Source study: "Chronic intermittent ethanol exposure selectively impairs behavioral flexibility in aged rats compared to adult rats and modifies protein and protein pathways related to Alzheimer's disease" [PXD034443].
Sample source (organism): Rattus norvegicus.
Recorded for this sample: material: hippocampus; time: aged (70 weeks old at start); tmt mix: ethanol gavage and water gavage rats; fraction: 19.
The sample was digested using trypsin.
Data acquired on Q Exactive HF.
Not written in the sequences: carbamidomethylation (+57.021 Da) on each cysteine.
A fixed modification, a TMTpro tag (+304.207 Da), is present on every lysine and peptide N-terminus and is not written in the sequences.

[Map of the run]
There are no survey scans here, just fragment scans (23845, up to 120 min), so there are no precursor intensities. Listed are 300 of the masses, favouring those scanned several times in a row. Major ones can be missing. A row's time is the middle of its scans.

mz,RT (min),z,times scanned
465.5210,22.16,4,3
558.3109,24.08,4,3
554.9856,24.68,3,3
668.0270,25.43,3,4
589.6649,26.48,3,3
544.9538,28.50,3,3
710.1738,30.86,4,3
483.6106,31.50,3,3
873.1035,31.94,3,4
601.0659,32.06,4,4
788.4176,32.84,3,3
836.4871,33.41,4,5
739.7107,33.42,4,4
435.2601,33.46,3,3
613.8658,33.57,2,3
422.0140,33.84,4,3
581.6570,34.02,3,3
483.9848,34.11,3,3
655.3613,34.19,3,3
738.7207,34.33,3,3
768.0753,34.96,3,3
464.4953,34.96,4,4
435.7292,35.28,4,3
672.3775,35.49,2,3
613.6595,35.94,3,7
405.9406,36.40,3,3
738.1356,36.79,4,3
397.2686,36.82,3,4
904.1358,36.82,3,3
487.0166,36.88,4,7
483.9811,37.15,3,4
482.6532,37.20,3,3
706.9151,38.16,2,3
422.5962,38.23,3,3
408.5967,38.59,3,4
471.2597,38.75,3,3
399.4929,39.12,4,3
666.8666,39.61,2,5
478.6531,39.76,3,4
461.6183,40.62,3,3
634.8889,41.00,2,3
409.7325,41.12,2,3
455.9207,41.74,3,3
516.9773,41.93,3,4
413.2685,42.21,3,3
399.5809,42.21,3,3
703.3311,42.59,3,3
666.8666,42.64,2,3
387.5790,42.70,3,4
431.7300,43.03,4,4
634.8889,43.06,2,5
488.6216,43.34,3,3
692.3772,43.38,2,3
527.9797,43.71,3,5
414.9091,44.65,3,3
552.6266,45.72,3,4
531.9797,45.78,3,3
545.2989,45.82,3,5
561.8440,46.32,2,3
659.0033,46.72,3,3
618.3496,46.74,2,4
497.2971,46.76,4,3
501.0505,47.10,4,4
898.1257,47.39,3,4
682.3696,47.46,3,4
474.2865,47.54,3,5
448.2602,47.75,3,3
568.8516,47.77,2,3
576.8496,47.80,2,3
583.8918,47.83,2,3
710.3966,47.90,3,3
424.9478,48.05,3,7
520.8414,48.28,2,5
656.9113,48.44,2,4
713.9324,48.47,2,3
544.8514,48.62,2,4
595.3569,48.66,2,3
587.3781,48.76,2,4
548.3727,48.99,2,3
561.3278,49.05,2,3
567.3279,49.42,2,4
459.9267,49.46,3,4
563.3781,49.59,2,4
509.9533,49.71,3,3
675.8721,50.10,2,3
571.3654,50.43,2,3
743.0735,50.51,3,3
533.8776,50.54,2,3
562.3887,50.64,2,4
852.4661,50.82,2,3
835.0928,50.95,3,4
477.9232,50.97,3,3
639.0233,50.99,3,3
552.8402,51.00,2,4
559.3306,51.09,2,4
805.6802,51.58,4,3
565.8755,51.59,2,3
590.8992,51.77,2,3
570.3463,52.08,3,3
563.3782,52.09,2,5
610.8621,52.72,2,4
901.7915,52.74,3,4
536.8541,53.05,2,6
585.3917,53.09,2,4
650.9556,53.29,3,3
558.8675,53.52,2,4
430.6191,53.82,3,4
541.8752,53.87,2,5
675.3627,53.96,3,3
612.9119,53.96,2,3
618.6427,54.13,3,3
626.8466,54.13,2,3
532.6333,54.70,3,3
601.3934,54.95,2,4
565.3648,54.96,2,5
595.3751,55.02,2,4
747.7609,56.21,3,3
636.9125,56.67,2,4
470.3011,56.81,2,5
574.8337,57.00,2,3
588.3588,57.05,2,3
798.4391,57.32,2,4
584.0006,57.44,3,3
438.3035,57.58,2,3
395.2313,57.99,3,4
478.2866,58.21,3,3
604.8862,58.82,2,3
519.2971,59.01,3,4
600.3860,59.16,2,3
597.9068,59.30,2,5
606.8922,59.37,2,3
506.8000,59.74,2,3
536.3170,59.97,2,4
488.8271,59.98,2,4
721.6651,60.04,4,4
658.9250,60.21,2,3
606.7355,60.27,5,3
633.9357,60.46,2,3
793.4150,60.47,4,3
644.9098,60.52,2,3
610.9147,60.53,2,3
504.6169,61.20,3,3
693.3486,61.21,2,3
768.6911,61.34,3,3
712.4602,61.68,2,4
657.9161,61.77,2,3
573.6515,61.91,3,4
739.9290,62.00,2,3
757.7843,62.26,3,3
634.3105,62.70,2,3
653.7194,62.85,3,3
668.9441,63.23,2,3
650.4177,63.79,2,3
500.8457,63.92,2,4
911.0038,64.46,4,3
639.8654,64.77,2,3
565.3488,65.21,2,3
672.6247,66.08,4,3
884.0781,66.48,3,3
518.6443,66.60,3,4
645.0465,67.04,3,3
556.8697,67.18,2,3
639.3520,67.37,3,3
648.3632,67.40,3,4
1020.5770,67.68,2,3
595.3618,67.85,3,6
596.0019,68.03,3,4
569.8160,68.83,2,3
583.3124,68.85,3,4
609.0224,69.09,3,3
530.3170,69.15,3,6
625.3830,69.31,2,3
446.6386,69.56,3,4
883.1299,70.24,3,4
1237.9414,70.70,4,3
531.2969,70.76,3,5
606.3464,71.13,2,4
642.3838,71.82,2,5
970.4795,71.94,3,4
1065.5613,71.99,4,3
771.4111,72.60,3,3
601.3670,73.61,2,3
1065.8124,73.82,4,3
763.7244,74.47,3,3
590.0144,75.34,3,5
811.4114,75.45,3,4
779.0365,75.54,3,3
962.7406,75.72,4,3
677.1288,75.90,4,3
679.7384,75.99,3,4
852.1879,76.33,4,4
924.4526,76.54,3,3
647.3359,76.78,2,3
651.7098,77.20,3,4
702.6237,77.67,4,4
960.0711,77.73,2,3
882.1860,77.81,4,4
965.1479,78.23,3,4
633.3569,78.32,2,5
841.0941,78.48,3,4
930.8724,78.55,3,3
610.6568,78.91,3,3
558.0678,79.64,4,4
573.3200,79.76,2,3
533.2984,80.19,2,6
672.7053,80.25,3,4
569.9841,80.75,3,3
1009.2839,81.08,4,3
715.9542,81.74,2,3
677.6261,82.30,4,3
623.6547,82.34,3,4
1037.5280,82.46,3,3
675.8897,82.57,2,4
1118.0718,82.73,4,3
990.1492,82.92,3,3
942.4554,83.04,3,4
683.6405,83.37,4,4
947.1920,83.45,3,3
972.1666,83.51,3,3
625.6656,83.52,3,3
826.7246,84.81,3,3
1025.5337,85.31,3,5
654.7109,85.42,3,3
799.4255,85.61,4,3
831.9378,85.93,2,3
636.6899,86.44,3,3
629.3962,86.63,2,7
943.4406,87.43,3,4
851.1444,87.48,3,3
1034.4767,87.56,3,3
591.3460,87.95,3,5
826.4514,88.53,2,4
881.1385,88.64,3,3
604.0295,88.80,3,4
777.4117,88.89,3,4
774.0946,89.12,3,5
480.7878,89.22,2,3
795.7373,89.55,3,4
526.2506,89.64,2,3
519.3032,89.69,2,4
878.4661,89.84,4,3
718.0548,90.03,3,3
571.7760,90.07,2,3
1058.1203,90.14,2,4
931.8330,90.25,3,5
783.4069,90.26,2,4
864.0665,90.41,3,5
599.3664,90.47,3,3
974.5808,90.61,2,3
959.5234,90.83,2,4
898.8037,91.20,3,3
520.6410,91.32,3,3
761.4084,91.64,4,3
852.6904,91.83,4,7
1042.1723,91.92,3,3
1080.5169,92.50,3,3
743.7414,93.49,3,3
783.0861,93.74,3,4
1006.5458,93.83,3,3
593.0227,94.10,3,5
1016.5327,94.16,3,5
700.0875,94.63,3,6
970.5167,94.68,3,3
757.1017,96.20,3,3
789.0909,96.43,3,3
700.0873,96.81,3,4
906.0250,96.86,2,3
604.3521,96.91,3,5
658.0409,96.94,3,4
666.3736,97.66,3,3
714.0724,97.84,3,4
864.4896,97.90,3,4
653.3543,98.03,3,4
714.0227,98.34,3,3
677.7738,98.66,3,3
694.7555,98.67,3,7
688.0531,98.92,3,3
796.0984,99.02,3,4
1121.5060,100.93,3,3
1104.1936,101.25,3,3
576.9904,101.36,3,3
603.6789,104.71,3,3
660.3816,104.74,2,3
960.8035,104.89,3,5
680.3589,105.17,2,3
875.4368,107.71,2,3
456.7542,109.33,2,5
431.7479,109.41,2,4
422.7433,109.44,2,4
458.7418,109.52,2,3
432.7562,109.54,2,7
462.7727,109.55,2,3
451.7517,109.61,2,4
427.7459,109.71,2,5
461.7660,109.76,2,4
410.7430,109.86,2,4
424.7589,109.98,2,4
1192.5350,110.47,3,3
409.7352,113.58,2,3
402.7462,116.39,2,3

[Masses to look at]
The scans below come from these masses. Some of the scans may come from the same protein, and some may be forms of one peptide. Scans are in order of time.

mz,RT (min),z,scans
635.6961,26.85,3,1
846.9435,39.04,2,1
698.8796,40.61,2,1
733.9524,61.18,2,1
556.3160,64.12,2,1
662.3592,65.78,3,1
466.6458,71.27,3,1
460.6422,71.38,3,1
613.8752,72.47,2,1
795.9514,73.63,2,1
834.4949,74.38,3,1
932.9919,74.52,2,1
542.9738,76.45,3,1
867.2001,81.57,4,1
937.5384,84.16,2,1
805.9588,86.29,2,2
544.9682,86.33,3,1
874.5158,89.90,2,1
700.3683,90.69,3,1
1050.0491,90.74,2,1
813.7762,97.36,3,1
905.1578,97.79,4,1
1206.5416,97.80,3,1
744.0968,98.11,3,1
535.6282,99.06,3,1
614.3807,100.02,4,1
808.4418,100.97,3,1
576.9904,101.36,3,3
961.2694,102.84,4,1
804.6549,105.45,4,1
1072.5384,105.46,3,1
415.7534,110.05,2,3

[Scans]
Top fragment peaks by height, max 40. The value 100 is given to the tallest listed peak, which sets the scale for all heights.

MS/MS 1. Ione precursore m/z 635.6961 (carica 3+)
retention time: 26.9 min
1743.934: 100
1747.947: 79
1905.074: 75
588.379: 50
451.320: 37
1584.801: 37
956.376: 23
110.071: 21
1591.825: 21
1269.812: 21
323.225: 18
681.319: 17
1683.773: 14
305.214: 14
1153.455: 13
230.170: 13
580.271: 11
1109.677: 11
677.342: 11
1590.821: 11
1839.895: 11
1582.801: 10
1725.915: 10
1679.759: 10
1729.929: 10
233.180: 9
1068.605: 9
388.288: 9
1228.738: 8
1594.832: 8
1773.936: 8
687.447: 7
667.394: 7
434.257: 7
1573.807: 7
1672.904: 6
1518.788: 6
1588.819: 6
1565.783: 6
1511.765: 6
Fragment matches: 451.320 y1 | 667.394 y3 | 1228.738 y5 | 434.257 b1 | 677.342 b3 | 1905.074 prec | 305.214 cleaved tag
Proposed sequence: EQDKESEK
Probability correct: 0.90
Not ruled out: none

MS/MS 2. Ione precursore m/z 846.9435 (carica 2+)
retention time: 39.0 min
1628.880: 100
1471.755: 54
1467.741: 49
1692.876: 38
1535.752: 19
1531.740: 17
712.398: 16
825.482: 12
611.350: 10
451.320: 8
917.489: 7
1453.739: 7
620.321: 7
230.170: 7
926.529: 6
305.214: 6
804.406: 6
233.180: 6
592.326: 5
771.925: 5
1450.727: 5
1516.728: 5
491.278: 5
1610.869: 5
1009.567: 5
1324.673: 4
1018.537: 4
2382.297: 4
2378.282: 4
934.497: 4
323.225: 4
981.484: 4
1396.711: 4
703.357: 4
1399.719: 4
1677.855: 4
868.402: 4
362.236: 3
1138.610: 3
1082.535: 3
Fragment matches: 451.320 y1 | 611.350 y2 | 712.398 y3 | 825.482 y4 | 926.529 y5 | 362.236 b1 | 491.278 b2 | 620.321 b3 | 868.402 b5 | 981.484 b6 | 1082.535 b7 | 1009.567 y6-CH4SO | 1138.610 y7-CH4SO | 703.357 b4-CH4SO | 804.406 b5-CH4SO | 917.489 b6-CH4SO | 1018.537 b7-CH4SO | 592.326 a3 | 1692.876 prec | 305.214 cleaved tag
Proposed sequence: GEEM[Oxidation]TLTCK
Probability correct: 0.99
Not ruled out: none

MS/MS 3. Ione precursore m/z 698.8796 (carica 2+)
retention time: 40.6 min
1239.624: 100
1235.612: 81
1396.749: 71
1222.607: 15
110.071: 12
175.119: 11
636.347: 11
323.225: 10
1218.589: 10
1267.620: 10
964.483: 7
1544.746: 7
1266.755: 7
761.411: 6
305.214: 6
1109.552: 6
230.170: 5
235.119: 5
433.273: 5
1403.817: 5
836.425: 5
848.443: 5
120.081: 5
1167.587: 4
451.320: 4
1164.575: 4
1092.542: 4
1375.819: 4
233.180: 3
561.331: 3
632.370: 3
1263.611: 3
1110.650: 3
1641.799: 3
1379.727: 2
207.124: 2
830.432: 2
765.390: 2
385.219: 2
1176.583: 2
Fragment matches: 175.119 y1 | 636.347 y5 | 765.390 y6 | 836.425 y7 | 964.483 y8 | 433.273 b1 | 561.331 b2 | 632.370 b3 | 761.411 b4 | 848.443 b5 | 1109.552 b7 | 385.219 y3-NH3 | 830.432 b5-H2O | 1396.749 prec | 120.081 imm. F | 305.214 cleaved tag
Proposed sequence: QQAESFNIR
Probability correct: 0.99
Not ruled out: none

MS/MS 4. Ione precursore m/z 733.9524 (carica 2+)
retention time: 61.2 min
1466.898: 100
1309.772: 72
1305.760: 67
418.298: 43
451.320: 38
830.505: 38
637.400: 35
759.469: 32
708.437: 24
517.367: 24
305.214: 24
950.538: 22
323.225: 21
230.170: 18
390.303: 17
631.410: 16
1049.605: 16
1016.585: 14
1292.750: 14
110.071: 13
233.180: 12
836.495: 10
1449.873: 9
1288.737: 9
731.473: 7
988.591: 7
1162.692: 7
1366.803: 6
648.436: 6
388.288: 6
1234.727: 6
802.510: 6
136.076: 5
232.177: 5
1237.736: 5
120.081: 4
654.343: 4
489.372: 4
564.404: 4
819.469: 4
Fragment matches: 451.320 y1 | 637.400 y2 | 708.437 y3 | 836.495 y4 | 950.538 y5 | 1049.605 y6 | 418.298 b1 | 517.367 b2 | 631.410 b3 | 759.469 b4 | 830.505 b5 | 1016.585 b6 | 819.469 y4-NH3 | 390.303 a1 | 489.372 a2 | 731.473 a4 | 802.510 a5 | 988.591 a6 | 1466.898 prec | 305.214 cleaved tag
Proposed sequence: LVNQAWK
Probability correct: 0.99
Not ruled out: none

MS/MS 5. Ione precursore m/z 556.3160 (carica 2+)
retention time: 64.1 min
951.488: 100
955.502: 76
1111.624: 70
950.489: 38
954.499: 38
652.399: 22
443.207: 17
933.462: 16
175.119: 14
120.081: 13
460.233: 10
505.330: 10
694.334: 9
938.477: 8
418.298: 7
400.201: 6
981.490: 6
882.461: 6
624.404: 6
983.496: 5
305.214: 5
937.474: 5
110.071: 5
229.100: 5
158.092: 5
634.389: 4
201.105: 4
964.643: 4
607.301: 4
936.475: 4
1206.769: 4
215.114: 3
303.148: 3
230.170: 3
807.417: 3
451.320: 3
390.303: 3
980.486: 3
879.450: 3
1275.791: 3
Fragment matches: 175.119 y1 | 460.233 y4 | 607.301 y5 | 694.334 y6 | 418.298 b1 | 505.330 b2 | 652.399 b3 | 158.092 y1-NH3 | 215.114 y2-NH3 | 443.207 y4-NH3 | 634.389 b3-H2O | 390.303 a1 | 624.404 a3 | 1111.624 prec | 120.081 imm. F | 305.214 cleaved tag
Proposed sequence: LSFPMGR
Probability correct: 0.98
Not ruled out: none

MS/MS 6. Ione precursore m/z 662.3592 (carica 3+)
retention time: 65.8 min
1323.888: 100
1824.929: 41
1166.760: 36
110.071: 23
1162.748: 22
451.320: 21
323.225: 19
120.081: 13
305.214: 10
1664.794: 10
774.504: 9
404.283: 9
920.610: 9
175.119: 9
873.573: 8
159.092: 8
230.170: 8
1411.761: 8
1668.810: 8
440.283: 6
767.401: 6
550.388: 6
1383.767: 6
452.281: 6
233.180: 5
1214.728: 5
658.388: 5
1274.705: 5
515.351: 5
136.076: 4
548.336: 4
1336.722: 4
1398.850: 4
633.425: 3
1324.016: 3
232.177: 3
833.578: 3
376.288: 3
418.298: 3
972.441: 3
Fragment matches: 175.119 y1 | 972.441 y7 | 767.401 y9^2 | 452.281 b1 | 1336.722 b5 | 120.081 imm. F | 136.076 imm. Y | 305.214 cleaved tag
Proposed sequence: FKEYCPMVFR
Probability correct: 0.90
Not ruled out: none

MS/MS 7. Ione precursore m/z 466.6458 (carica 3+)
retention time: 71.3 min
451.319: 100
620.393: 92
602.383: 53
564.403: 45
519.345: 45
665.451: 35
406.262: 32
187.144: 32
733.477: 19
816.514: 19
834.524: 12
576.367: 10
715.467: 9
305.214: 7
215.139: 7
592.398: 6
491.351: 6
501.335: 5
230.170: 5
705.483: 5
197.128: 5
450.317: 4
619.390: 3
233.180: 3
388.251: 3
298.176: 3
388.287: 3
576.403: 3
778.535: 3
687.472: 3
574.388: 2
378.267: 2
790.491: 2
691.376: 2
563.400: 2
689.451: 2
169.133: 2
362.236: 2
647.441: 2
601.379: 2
Fragment matches: 451.319 y1 | 564.403 y2 | 665.451 y3 | 778.535 y4 | 406.262 b1 | 519.345 b2 | 620.393 b3 | 733.477 b4 | 834.524 b5 | 647.441 y3-H2O | 501.335 b2-H2O | 602.383 b3-H2O | 715.467 b4-H2O | 816.514 b5-H2O | 378.267 a1 | 491.351 a2 | 592.398 a3 | 705.483 a4 | 187.144 internal IT-CO | 197.128 internal IT-H2O | 215.139 internal IT | 305.214 cleaved tag
Proposed sequence: TITITLK
Probability correct: 0.99
Not ruled out: none

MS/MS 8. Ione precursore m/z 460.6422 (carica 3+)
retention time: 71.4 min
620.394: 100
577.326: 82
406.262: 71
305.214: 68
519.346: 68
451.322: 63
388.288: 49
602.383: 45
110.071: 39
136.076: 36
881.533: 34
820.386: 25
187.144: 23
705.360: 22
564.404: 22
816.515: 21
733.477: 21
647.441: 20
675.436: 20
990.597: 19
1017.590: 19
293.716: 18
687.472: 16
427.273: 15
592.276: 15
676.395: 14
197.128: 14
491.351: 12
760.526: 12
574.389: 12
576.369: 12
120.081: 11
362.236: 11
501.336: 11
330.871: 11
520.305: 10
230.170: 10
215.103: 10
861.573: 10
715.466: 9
Compared with scan 7, the neutral mass is about 18.01 Da lighter. The peaks in common include that scan's b1, b2, b3, b4, y1 and y2. Shifted by that mass: that scan's b5 to 816.515, y3 to 647.441, y4 to 760.526.
Fragment matches: 451.322 y1 | 564.404 y2 | 647.441 y3 | 760.526 y4 | 861.573 y5 | 406.262 b1 | 519.346 b2 | 620.394 b3 | 733.477 b4 | 816.515 b5 | 501.336 b2-H2O | 602.383 b3-H2O | 715.466 b4-H2O | 491.351 a2 | 197.128 internal IT[Dehydrated] | 305.214 cleaved tag
Proposed sequence: TITIT[Dehydrated]LK
Probability correct: 0.90
Not ruled out: none

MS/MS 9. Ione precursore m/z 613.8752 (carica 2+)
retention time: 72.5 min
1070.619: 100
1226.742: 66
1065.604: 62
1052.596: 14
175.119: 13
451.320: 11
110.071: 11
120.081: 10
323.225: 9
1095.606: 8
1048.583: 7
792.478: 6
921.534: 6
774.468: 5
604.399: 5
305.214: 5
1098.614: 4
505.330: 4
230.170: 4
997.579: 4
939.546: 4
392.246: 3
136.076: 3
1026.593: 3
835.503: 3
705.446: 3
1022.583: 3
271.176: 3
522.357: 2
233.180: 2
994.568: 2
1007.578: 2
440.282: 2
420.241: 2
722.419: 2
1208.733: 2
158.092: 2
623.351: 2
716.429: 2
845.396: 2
Fragment matches: 175.119 y1 | 623.351 y5 | 722.419 y6 | 835.503 y7 | 392.246 b1 | 505.330 b2 | 604.399 b3 | 705.446 b4 | 792.478 b5 | 939.546 b6 | 158.092 y1-NH3 | 271.176 y2-NH3 | 774.468 b5-H2O | 921.534 b6-H2O | 1226.742 prec | 120.081 imm. F | 305.214 cleaved tag
Proposed sequence: SLVTSFIR
Probability correct: 0.99
Not ruled out: none

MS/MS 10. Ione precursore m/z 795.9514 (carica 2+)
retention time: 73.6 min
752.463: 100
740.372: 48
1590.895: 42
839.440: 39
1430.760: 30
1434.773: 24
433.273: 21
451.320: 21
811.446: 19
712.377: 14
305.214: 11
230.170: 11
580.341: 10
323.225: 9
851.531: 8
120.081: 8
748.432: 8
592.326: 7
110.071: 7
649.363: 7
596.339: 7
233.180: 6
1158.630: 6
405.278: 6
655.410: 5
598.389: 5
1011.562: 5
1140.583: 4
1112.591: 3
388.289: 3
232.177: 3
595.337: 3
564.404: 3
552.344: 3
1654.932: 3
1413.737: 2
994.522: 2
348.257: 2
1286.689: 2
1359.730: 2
Fragment matches: 451.320 y1 | 598.389 y2 | 655.410 y3 | 752.463 y4 | 851.531 y5 | 1011.562 y6 | 1158.630 y7 | 433.273 b1 | 580.341 b2 | 740.372 b3 | 839.440 b4 | 1140.583 b7 | 405.278 a1 | 552.344 a2 | 712.377 a3 | 811.446 a4 | 1112.591 a7 | 1590.895 prec | 120.081 imm. F | 305.214 cleaved tag
Proposed sequence: QFCVPGFK
Probability correct: 0.99
Not ruled out: none

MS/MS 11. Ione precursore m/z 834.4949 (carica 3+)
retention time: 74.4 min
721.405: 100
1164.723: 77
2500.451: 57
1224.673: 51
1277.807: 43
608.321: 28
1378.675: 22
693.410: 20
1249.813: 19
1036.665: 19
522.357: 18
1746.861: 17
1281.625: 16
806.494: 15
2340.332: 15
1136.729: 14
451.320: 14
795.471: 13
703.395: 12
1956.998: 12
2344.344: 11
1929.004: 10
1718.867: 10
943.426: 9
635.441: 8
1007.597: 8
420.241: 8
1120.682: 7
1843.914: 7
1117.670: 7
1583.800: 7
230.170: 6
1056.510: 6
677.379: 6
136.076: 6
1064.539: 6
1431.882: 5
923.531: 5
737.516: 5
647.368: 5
Fragment matches: 451.320 y1 | 522.357 y2 | 635.441 y3 | 795.471 y4 | 923.531 y5 | 1224.673 y8 | 737.516 b1 | 1036.665 b4 | 1164.723 b5 | 1277.807 b6 | 1431.882 b8 | 1136.729 a5 | 1249.813 a6
Proposed sequence: KGLEQIPGFQCLAK
Probability correct: 0.99
Not ruled out: none
Looks chimeric with: ENVPEDSRPPTGYPLPPQIFNESQYR (4+, m/z 834.42): 647.368 b3 | 943.426 y7 | 1056.510 y8 | 1281.625 y10 | 1378.675 y11 | 1583.800 b12 | 1746.861 b13 | 1843.914 b14 | 1956.998 b15

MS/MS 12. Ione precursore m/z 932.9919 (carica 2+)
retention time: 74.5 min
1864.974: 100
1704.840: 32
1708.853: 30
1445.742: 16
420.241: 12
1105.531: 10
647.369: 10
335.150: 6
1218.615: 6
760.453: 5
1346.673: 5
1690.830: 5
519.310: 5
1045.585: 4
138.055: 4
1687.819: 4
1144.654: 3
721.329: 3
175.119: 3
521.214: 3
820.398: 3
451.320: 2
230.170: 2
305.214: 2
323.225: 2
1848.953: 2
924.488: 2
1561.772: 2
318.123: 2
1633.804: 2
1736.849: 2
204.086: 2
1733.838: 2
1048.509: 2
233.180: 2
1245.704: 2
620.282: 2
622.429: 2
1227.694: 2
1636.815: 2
Fragment matches: 175.119 y1 | 335.150 y2 | 521.214 y4 | 620.282 y5 | 721.329 y6 | 820.398 y7 | 1048.509 y9 | 1105.531 y10 | 1218.615 y11 | 1346.673 y12 | 1445.742 y13 | 420.241 b1 | 519.310 b2 | 647.369 b3 | 760.453 b4 | 1045.585 b7 | 1144.654 b8 | 1245.704 b9 | 318.123 y2-NH3 | 1227.694 b9-H2O | 1864.974 prec | 305.214 cleaved tag
Proposed sequence: DVQIGDIVTVGECR
Probability correct: 0.99
Not ruled out: none

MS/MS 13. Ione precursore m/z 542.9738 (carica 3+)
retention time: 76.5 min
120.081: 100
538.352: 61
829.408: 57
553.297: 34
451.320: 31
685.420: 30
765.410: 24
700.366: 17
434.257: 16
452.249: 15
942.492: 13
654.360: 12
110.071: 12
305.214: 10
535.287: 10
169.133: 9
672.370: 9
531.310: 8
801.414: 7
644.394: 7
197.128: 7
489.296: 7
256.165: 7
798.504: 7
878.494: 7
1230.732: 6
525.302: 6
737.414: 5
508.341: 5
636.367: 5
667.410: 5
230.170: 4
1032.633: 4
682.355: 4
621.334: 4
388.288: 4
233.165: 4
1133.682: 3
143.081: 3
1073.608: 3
Fragment matches: 451.320 y1 | 538.352 y2 | 685.420 y3 | 798.504 y4 | 452.249 b1 | 553.297 b2 | 700.366 b3 | 829.408 b4 | 942.492 b5 | 667.410 y3-H2O | 489.296 b2-CH4SO | 535.287 b2-H2O | 636.367 b3-CH4SO | 682.355 b3-H2O | 765.410 b4-CH4SO | 878.494 b5-CH4SO | 525.302 a2 | 672.370 a3 | 801.414 a4 | 120.081 imm. F | 305.214 cleaved tag
Proposed sequence: M[Oxidation]TFELFSK
Probability correct: 0.99
Not ruled out: none

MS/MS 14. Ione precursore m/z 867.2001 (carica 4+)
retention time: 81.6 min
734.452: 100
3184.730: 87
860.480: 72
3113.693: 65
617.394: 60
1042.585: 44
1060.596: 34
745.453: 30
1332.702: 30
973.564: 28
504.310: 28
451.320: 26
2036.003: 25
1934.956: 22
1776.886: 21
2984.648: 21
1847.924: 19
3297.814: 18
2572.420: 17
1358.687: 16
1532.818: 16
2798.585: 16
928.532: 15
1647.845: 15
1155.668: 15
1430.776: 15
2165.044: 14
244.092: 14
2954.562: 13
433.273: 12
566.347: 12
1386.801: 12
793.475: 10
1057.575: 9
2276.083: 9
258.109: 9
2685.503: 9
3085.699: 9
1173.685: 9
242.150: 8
Fragment matches: 451.320 y1 | 734.452 y3 | 928.532 y5 | 1057.575 y6 | 1332.702 y8 | 1532.818 y10 | 1647.845 y11 | 1776.886 y12 | 1847.924 y13 | 1934.956 y14 | 2036.003 y15 | 2165.044 y16 | 433.273 b1 | 504.310 b2 | 617.394 b3 | 745.453 b4 | 860.480 b5 | 973.564 b6 | 1060.596 b7 | 1173.685 b8 | 1430.776 b10 | 2276.083 y17-NH3 | 1042.585 b7-H2O | 1155.668 b8-H2O | 242.150 internal IQ | 244.092 internal QD | 258.109 internal QE
Proposed sequence: QAIQDLSLQETSAEDTVFQEGHPWK
Probability correct: 0.99
Not ruled out: none

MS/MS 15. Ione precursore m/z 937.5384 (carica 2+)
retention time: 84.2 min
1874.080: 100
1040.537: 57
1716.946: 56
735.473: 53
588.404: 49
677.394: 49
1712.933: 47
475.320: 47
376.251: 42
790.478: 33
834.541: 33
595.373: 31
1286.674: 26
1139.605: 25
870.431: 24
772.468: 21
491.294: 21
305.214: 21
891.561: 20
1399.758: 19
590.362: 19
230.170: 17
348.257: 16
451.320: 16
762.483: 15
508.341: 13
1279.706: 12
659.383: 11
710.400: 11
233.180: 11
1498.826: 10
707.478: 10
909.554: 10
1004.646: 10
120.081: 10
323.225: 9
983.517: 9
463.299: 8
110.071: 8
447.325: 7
Fragment matches: 451.320 y1 | 508.341 y2 | 595.373 y3 | 710.400 y4 | 870.431 y5 | 983.517 y6 | 1040.537 y7 | 1139.605 y8 | 1286.674 y9 | 1399.758 y10 | 1498.826 y11 | 376.251 b1 | 475.320 b2 | 588.404 b3 | 735.473 b4 | 834.541 b5 | 891.561 b6 | 1004.646 b7 | 1279.706 b9 | 348.257 a1 | 447.325 a2 | 707.478 a4 | 1874.080 prec | 120.081 imm. F | 305.214 cleaved tag
Proposed sequence: AVLFVGLCDSGK
Probability correct: 0.99
Not ruled out: none

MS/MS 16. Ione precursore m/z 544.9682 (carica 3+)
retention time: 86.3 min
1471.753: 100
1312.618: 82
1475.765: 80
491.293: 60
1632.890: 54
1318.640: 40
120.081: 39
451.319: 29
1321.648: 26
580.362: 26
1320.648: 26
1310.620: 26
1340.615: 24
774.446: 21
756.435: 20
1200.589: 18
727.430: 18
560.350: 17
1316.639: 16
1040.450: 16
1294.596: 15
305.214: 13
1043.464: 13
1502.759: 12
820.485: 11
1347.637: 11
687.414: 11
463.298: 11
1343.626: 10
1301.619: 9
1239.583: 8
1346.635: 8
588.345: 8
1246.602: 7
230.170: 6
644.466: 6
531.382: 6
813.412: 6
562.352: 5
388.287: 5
Fragment matches: no assignments
Proposed sequence: unassigned

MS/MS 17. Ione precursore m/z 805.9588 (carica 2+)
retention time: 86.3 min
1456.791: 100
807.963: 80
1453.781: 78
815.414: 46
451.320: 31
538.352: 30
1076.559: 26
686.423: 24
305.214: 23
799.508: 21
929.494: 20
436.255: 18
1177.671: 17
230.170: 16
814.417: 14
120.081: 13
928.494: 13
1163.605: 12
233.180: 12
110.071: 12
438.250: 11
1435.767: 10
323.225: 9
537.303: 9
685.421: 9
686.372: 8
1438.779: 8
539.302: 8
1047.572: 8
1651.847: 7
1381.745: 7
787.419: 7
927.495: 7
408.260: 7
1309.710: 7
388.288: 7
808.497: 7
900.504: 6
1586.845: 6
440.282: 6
Compared with scan 13, the neutral mass is about 16.00 Da lighter. Shared peaks include that scan's y1, y2 and y3. Moved by the same mass: scan 13's b1 to 436.255, b2 to 537.303.
Fragment matches: 451.320 y1 | 538.352 y2 | 685.421 y3 | 436.255 b1 | 537.303 b2 | 408.260 a1 | 120.081 imm. F | 305.214 cleaved tag
Proposed sequence: MTFELFSK
Probability correct: 0.98
Not ruled out: none

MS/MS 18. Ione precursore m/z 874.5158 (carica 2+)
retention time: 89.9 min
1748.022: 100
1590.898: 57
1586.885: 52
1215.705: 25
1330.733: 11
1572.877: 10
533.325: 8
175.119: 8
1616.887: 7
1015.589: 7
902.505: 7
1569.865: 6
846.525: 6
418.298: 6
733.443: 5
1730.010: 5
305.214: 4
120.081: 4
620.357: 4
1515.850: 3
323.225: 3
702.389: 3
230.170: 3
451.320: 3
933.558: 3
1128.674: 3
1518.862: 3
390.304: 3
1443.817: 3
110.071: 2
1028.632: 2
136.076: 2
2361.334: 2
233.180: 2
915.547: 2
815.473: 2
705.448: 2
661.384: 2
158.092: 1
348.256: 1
Fragment matches: 175.119 y1 | 702.389 y7 | 815.473 y8 | 902.505 y9 | 1015.589 y10 | 1128.674 y11 | 1215.705 y12 | 1330.733 y13 | 418.298 b1 | 533.325 b2 | 620.357 b3 | 733.443 b4 | 846.525 b5 | 933.558 b6 | 158.092 y1-NH3 | 915.547 b6-H2O | 1028.632 b7-H2O | 390.304 a1 | 705.448 a4 | 1748.022 prec | 305.214 cleaved tag
Proposed sequence: LDSILSLSQGGVVR
Probability correct: 0.99
Not ruled out: none

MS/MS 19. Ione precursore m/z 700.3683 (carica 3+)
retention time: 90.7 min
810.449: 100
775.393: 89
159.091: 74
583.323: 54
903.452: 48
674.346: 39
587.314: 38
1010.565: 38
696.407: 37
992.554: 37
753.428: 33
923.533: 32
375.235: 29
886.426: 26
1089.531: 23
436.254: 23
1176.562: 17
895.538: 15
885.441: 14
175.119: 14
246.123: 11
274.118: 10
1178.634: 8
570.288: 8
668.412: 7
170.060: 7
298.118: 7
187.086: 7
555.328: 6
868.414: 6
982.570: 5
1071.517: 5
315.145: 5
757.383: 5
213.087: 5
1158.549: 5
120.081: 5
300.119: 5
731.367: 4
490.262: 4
Fragment matches: 175.119 y1 | 375.235 y3 | 490.262 y4 | 587.314 y5 | 674.346 y6 | 775.393 y7 | 903.452 y8 | 1089.531 y9 | 1176.562 y10 | 436.254 b1 | 583.323 b2 | 696.407 b3 | 753.428 b4 | 810.449 b5 | 923.533 b6 | 1010.565 b7 | 570.288 y5-NH3 | 757.383 y7-H2O | 885.441 y8-H2O | 886.426 y8-NH3 | 1071.517 y9-H2O | 1158.549 y10-H2O | 992.554 b7-H2O | 1178.634 b8-H2O | 555.328 a2 | 668.412 a3 | 895.538 a6 | 982.570 a7 | 213.087 internal PD | 246.123 internal SW-CO | 274.118 internal SW | 300.119 internal SPD | 315.145 internal WQ | 120.081 imm. F | 159.091 imm. W
Proposed sequence: MFIGGLSWQTSPDSLR
Probability correct: 0.99
Not ruled out: none

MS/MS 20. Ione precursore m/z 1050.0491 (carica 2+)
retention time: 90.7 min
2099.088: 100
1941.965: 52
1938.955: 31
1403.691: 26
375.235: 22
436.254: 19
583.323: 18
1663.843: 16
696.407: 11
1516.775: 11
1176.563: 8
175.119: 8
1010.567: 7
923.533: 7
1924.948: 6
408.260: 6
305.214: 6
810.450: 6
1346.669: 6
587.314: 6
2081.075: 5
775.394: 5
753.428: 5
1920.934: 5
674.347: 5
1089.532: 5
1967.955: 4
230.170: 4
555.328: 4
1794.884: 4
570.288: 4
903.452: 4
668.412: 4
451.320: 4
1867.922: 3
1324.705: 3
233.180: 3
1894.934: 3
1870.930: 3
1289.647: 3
The same neutral mass as scan 19, in a different charge state and at about the same time. Recurring here: scan 19's y1, y3, y5, y6, y7, y8, y9 and y10.
Fragment matches: 175.119 y1 | 375.235 y3 | 587.314 y5 | 674.347 y6 | 775.394 y7 | 903.452 y8 | 1089.532 y9 | 1176.563 y10 | 1289.647 y11 | 1346.669 y12 | 1403.691 y13 | 1516.775 y14 | 1663.843 y15 | 436.254 b1 | 583.323 b2 | 696.407 b3 | 753.428 b4 | 810.450 b5 | 923.533 b6 | 1010.567 b7 | 1324.705 b9 | 570.288 y5-NH3 | 408.260 a1 | 555.328 a2 | 668.412 a3 | 2099.088 prec | 305.214 cleaved tag
Proposed sequence: MFIGGLSWQTSPDSLR
Probability correct: 0.99
Not ruled out: none

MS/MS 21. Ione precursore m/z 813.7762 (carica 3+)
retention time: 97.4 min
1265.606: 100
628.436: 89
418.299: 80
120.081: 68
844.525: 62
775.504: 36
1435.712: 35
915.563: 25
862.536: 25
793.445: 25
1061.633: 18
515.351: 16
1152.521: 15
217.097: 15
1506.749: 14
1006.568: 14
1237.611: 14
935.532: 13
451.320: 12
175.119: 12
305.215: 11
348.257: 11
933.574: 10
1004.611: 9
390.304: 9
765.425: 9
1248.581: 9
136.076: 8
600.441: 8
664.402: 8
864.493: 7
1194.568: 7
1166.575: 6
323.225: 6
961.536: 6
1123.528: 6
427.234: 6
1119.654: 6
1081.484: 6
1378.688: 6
Fragment matches: 175.119 y1 | 765.425 y7 | 864.493 y8 | 935.532 y9 | 1006.568 y10 | 1119.654 y11 | 664.402 b3 | 793.445 b4 | 961.536 b6 | 136.076 imm. Y | 305.215 cleaved tag
Proposed sequence: M[Oxidation]LVEPACGAALAAVYSGILGR
Probability correct: 0.90
Not ruled out: none

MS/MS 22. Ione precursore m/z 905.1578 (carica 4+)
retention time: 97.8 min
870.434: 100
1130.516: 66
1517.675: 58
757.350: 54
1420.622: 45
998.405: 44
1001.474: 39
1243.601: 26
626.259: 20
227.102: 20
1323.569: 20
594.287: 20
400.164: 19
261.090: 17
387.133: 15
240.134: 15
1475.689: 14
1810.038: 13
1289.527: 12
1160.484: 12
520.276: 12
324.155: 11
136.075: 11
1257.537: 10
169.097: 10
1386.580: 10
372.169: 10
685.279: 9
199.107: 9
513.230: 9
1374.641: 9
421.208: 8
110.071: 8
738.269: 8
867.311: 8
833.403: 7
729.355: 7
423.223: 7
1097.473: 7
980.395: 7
Fragment matches: 513.230 y4 | 685.279 y6 | 998.405 y9 | 1097.473 y10 | 1323.569 y12 | 1420.622 y13 | 1517.675 y14 | 594.287 b2 | 757.350 b3 | 870.434 b4 | 1001.474 b5 | 1130.516 b6 | 1243.601 b7 | 1374.641 b8 | 1475.689 b9 | 980.395 y9-H2O | 729.355 a3 | 169.097 internal PA | 199.107 internal TP | 227.102 internal PE | 240.134 internal PAA | 261.090 internal ME | 324.155 internal PEP | 387.133 internal CPE | 400.164 internal PAAC | 421.208 internal PEPP | 423.223 internal PPEV | 520.276 internal PPPEV | 626.259 internal PAACPE | 110.071 imm. H | 136.075 imm. Y
Proposed sequence: CEYLMELMTPAACPEPPPEVPTDGDHDEL
Probability correct: 0.99
Not ruled out: none

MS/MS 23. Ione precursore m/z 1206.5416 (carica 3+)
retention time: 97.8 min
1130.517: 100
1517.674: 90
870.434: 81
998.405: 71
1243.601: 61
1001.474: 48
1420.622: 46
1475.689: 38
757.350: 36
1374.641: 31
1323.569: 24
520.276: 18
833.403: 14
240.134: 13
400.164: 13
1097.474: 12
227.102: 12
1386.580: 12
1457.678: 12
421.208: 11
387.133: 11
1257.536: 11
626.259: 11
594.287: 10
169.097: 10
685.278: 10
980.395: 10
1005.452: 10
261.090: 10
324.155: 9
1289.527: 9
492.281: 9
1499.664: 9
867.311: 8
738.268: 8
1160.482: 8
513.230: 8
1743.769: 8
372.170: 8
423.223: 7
Same neutral mass as scan 22, at another charge and at about the same time. Recurring here: that scan's b9, y4, y6, y9, y10, y12, y13 and y14.
Fragment matches: 513.230 y4 | 685.278 y6 | 998.405 y9 | 1097.474 y10 | 1323.569 y12 | 1420.622 y13 | 1517.674 y14 | 1743.769 y16 | 594.287 b2 | 757.350 b3 | 870.434 b4 | 1001.474 b5 | 1130.517 b6 | 1243.601 b7 | 1374.641 b8 | 1475.689 b9 | 980.395 y9-H2O | 1499.664 y14-H2O | 1457.678 b9-H2O | 169.097 internal PA | 227.102 internal PE | 240.134 internal PAA | 261.090 internal ME | 324.155 internal PEP | 387.133 internal CPE | 400.164 internal PAAC | 421.208 internal PEPP | 423.223 internal PPEV | 520.276 internal PPPEV | 626.259 internal PAACPE
Proposed sequence: CEYLMELMTPAACPEPPPEVPTDGDHDEL
Probability correct: 0.99
Not ruled out: none

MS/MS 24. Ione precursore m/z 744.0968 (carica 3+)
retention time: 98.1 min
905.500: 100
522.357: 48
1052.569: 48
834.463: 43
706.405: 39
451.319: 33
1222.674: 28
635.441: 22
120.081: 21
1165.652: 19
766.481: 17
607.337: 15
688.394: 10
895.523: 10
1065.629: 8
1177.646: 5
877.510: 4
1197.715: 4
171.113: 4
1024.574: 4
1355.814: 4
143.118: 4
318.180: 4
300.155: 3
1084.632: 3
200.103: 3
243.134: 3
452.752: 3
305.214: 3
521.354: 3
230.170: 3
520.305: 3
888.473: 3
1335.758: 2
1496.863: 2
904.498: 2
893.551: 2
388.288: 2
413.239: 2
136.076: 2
Fragment matches: 451.319 y1 | 522.357 y2 | 635.441 y3 | 766.481 y4 | 895.523 y5 | 1065.629 y7 | 520.305 b2 | 607.337 b3 | 706.405 b4 | 834.463 b5 | 905.500 b6 | 1052.569 b7 | 1165.652 b8 | 1222.674 b9 | 1335.758 b10 | 877.510 y5-H2O | 904.498 y14-NH3^2 | 688.394 b4-H2O | 888.473 b6-NH3 | 1024.574 a7 | 143.118 internal LG-CO | 171.113 internal LG | 200.103 internal QA | 243.134 internal LE | 300.155 internal GLE | 318.180 internal FLG | 413.239 internal LGLE | 120.081 imm. F | 305.214 cleaved tag
Proposed sequence: TNSVQAFLGLEMLAK
Probability correct: 0.99
Not ruled out: none

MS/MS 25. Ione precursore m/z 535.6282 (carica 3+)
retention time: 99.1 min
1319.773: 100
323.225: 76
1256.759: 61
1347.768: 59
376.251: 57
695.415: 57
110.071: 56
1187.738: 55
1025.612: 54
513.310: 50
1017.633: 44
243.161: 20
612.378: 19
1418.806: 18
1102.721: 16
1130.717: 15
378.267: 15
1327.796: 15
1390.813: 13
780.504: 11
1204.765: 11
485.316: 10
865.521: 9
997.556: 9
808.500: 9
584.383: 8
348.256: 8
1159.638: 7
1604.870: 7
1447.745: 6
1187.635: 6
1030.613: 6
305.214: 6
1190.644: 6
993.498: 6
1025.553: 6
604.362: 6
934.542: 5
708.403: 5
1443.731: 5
Fragment matches: no assignments
Proposed sequence: no confident match

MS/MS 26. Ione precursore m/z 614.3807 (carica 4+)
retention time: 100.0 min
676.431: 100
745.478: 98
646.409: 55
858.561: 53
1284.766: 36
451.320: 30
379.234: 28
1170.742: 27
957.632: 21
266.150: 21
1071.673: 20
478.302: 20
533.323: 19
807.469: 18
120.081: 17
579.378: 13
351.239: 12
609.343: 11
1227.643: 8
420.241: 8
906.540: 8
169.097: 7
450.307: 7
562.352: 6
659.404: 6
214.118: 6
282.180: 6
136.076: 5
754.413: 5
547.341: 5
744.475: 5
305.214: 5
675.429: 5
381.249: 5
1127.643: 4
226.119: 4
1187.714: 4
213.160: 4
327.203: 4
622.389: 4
Fragment matches: 451.320 y1 | 579.378 y2 | 676.431 y3 | 807.469 y4 | 906.540 y5 | 1187.714 y8 | 1284.766 y9 | 420.241 b1 | 533.323 b2 | 646.409 b3 | 745.478 b4 | 858.561 b5 | 957.632 b6 | 1071.673 b7 | 1170.742 b8 | 562.352 y2-NH3 | 659.404 y3-NH3 | 169.097 internal PA | 213.160 internal IV | 214.118 internal VN | 226.119 internal PQ | 266.150 internal PPA | 282.180 internal PAI | 327.203 internal IVN | 379.234 internal PPAI | 381.249 internal PAIV | 478.302 internal PPAIV | 609.343 internal PPAIVM | 305.214 cleaved tag
Proposed sequence: DIIVIVNVPPAIVMPQK
Probability correct: 0.99
Not ruled out: none

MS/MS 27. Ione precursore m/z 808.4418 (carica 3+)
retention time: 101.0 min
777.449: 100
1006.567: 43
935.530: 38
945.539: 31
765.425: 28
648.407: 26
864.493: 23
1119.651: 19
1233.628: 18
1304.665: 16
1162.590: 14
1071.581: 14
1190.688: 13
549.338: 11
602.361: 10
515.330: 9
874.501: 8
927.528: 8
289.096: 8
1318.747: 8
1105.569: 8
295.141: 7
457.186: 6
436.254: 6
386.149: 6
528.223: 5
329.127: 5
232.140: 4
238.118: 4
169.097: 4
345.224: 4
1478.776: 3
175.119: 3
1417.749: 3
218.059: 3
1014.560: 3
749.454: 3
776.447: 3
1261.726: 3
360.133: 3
Compared with scan 21, this peptide measures about 16.00 Da lighter. Recurring here: scan 21's y1, y7, y8, y9, y10 and y11. Moved by the same mass: scan 21's b3 to 648.407, b4 to 777.449, b6 to 945.539.
Fragment matches: 175.119 y1 | 232.140 y2 | 345.224 y3 | 515.330 y5 | 602.361 y6 | 765.425 y7 | 864.493 y8 | 935.530 y9 | 1006.567 y10 | 1119.651 y11 | 1190.688 y12 | 1261.726 y13 | 1318.747 y14 | 1478.776 y15 | 436.254 b1 | 549.338 b2 | 648.407 b3 | 777.449 b4 | 874.501 b5 | 945.539 b6 | 1105.569 b7 | 1162.590 b8 | 1233.628 b9 | 1304.665 b10 | 1417.749 b11 | 927.528 b6-H2O | 749.454 a4 | 169.097 internal PA | 218.059 internal CG | 289.096 internal ACG | 329.127 internal PAC | 360.133 internal ACGA | 386.149 internal PACG | 457.186 internal PACGA | 528.223 internal PACGAA
Proposed sequence: MLVEPACGAALAAVYSGILGR
Probability correct: 0.99
Not ruled out: none

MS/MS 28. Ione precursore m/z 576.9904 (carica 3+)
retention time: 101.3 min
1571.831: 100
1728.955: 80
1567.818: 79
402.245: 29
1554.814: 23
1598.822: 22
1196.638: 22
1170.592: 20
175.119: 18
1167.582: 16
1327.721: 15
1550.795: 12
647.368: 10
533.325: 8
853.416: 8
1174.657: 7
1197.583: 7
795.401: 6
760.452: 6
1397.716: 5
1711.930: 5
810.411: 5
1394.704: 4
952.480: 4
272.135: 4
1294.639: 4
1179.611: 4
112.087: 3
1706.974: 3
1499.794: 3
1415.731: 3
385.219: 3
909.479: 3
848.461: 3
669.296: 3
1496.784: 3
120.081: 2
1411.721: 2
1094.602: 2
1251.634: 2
Fragment matches: 175.119 y1 | 402.245 y3 | 1196.638 y7 | 533.325 b2 | 1327.721 b6 | 385.219 y3-NH3 | 1179.611 y7-NH3 | 1728.955 prec | 795.401 internal SCKD | 112.087 imm. R-NH3
Proposed sequence: DISCKDNLR
Probability correct: 0.40
Not ruled out: another sequence or form - 0.60

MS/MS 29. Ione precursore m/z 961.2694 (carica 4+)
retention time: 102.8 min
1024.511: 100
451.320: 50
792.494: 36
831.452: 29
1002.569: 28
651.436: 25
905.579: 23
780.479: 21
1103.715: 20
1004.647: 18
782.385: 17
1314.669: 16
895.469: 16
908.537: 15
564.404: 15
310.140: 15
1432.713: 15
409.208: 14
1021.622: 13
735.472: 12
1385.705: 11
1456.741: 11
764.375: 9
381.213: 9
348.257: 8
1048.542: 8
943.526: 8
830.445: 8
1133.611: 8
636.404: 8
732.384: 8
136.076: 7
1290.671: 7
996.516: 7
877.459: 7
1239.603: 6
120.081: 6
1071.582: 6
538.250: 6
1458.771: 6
Fragment matches: 451.320 y1 | 564.404 y2 | 651.436 y3 | 780.479 y4 | 908.537 y5 | 1021.622 y6 | 782.385 b5 | 895.469 b6 | 1024.511 b7 | 1432.713 b11 | 764.375 b5-H2O | 877.459 b6-H2O | 996.516 a7 | 310.140 internal PPD | 409.208 internal PPDV
Proposed sequence: SESSSLEPPDVPNPILQNEAALEVLQESIK
Probability correct: 0.90
Not ruled out: none

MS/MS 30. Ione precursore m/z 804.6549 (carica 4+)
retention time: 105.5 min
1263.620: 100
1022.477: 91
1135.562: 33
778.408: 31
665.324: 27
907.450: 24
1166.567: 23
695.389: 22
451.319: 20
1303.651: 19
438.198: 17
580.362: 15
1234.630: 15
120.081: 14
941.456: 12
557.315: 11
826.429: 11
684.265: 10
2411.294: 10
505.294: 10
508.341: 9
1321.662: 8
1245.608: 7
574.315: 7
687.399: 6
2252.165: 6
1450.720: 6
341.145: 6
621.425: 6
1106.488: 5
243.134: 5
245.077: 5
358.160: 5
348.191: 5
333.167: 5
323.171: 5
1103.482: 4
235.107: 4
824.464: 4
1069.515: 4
Fragment matches: 451.319 y1 | 580.362 y2 | 695.389 y3 | 826.429 y4 | 941.456 y5 | 1069.515 y6 | 1166.567 y7 | 1263.620 y8 | 505.294 b2 | 665.324 b3 | 778.408 b4 | 907.450 b5 | 1022.477 b6 | 1135.562 b7 | 1234.630 b8 | 1321.662 b9 | 1245.608 y8-H2O | 1303.651 b9-H2O | 1450.720 b10-H2O | 235.107 internal SF | 243.134 internal LE | 245.077 internal ED | 323.171 internal PPQ | 341.145 internal PQD | 348.191 internal SFI | 358.160 internal LED | 438.198 internal PPQD | 684.265 internal PPQDMD | 120.081 imm. F
Proposed sequence: AECLEDLVSFIIEEPPQDMDEK
Probability correct: 0.99
Not ruled out: none

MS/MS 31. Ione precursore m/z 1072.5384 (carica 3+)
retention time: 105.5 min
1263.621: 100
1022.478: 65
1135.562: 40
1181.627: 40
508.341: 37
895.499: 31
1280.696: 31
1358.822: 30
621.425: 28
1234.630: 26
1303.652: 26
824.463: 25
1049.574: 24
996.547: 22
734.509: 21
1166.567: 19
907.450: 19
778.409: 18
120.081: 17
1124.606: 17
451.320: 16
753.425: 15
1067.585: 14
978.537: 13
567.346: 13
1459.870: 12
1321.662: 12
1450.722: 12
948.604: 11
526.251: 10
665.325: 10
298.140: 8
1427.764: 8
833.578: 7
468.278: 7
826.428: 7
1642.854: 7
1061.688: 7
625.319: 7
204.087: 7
The same neutral mass as scan 30, in a different charge state and at about the same time. The peaks in common include that scan's b6, b7, b8, b9, y1, y4, y7 and y8.
Fragment matches: 451.320 y1 | 826.428 y4 | 1166.567 y7 | 1263.621 y8 | 665.325 b3 | 778.409 b4 | 907.450 b5 | 1022.478 b6 | 1135.562 b7 | 1234.630 b8 | 1321.662 b9 | 526.251 y6-H2O^2 | 1303.652 b9-H2O | 1450.722 b10-H2O | 120.081 imm. F
Proposed sequence: AECLEDLVSFIIEEPPQDMDEK
Probability correct: 0.99
Not ruled out: none

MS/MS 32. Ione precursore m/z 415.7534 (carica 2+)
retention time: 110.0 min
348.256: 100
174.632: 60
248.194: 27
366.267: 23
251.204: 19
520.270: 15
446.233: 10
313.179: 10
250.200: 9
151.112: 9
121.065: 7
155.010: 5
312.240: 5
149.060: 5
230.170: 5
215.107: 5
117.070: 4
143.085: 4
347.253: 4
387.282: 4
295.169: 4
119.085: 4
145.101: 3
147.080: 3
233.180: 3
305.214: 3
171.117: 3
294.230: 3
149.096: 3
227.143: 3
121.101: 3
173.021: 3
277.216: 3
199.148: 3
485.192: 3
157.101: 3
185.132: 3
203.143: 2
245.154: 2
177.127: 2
Fragment matches: no assignments
Proposed sequence: not identified

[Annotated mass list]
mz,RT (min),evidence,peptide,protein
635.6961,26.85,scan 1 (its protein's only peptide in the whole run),EQDKESEK,Bnip1 (rests on one peptide)
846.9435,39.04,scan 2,GEEM[Oxidation]TLTCK,Ncam2
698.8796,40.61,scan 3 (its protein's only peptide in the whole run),QQAESFNIR,Icam2 (rests on one peptide)
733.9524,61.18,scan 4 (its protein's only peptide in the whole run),LVNQAWK,Tfam (rests on one peptide)
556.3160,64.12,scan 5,LSFPMGR,Synj1
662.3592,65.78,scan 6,FKEYCPMVFR,Pip4k2b (or a close relative)
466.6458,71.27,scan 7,TITITLK,Synj1
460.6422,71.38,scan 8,TITIT[Dehydrated]LK,Synj1
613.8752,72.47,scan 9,SLVTSFIR,Gsto1
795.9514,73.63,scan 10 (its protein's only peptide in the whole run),QFCVPGFK,Slc44a2 (rests on one peptide)
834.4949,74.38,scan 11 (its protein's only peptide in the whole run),KGLEQIPGFQCLAK,Rbbp9 (rests on one peptide)
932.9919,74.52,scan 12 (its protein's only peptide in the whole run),DVQIGDIVTVGECR,Rps11 (rests on one peptide)
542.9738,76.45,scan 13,M[Oxidation]TFELFSK,Gsto1
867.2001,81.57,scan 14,QAIQDLSLQETSAEDTVFQEGHPWK,Ermn
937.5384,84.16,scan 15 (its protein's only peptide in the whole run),AVLFVGLCDSGK,Signal recognition particle receptor subunit beta (Q7TP24) (rests on one peptide)
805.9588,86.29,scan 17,MTFELFSK,Gsto1
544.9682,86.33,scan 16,unlabelled,-
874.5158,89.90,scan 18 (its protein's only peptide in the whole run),LDSILSLSQGGVVR,Sybu (rests on one peptide)
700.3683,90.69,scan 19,MFIGGLSWQTSPDSLR,a variant or close relative of Hnrnpa2b1
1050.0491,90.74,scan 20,MFIGGLSWQTSPDSLR,a variant or close relative of Hnrnpa2b1
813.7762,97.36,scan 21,M[Oxidation]LVEPACGAALAAVYSGILGR,Sdsl
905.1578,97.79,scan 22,CEYLMELMTPAACPEPPPEVPTDGDHDEL,Prkcsh
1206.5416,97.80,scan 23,CEYLMELMTPAACPEPPPEVPTDGDHDEL,Prkcsh
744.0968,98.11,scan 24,TNSVQAFLGLEMLAK,Synj1
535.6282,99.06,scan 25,unlabelled,-
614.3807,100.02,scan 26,DIIVIVNVPPAIVMPQK,Ncam2
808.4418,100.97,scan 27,MLVEPACGAALAAVYSGILGR,Sdsl
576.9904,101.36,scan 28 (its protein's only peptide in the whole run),DISCKDNLR (only a guess),"Efhc1, if the peptide is right (rests on one peptide)"
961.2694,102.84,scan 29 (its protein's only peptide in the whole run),SESSSLEPPDVPNPILQNEAALEVLQESIK,Taf5l1 (rests on one peptide)
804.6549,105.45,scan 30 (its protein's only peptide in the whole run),AECLEDLVSFIIEEPPQDMDEK,Ppp6r3 (rests on one peptide)
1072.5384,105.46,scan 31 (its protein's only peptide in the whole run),AECLEDLVSFIIEEPPQDMDEK,Ppp6r3 (rests on one peptide)
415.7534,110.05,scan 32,unlabelled,-

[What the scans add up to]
- Scans 2 and 26: 2 peptides of Neural cell adhesion molecule 2 (Ncam2, Q6RKB3). These scans cover residues 200-216 and 225-233 of its 837 residues.
- Scans 5, 7, 8 and 24: 3 peptides of Synaptojanin-1 (Synj1, Q62910). These scans cover residues 390-404, 711-717 and 963-969 of its 1574 residues.
- Scans 9, 13 and 17: 2 peptides of Glutathione S-transferase omega-1 (Gsto1, Q9Z339). These scans cover residues 115-122 and 125-132 of its 241 residues.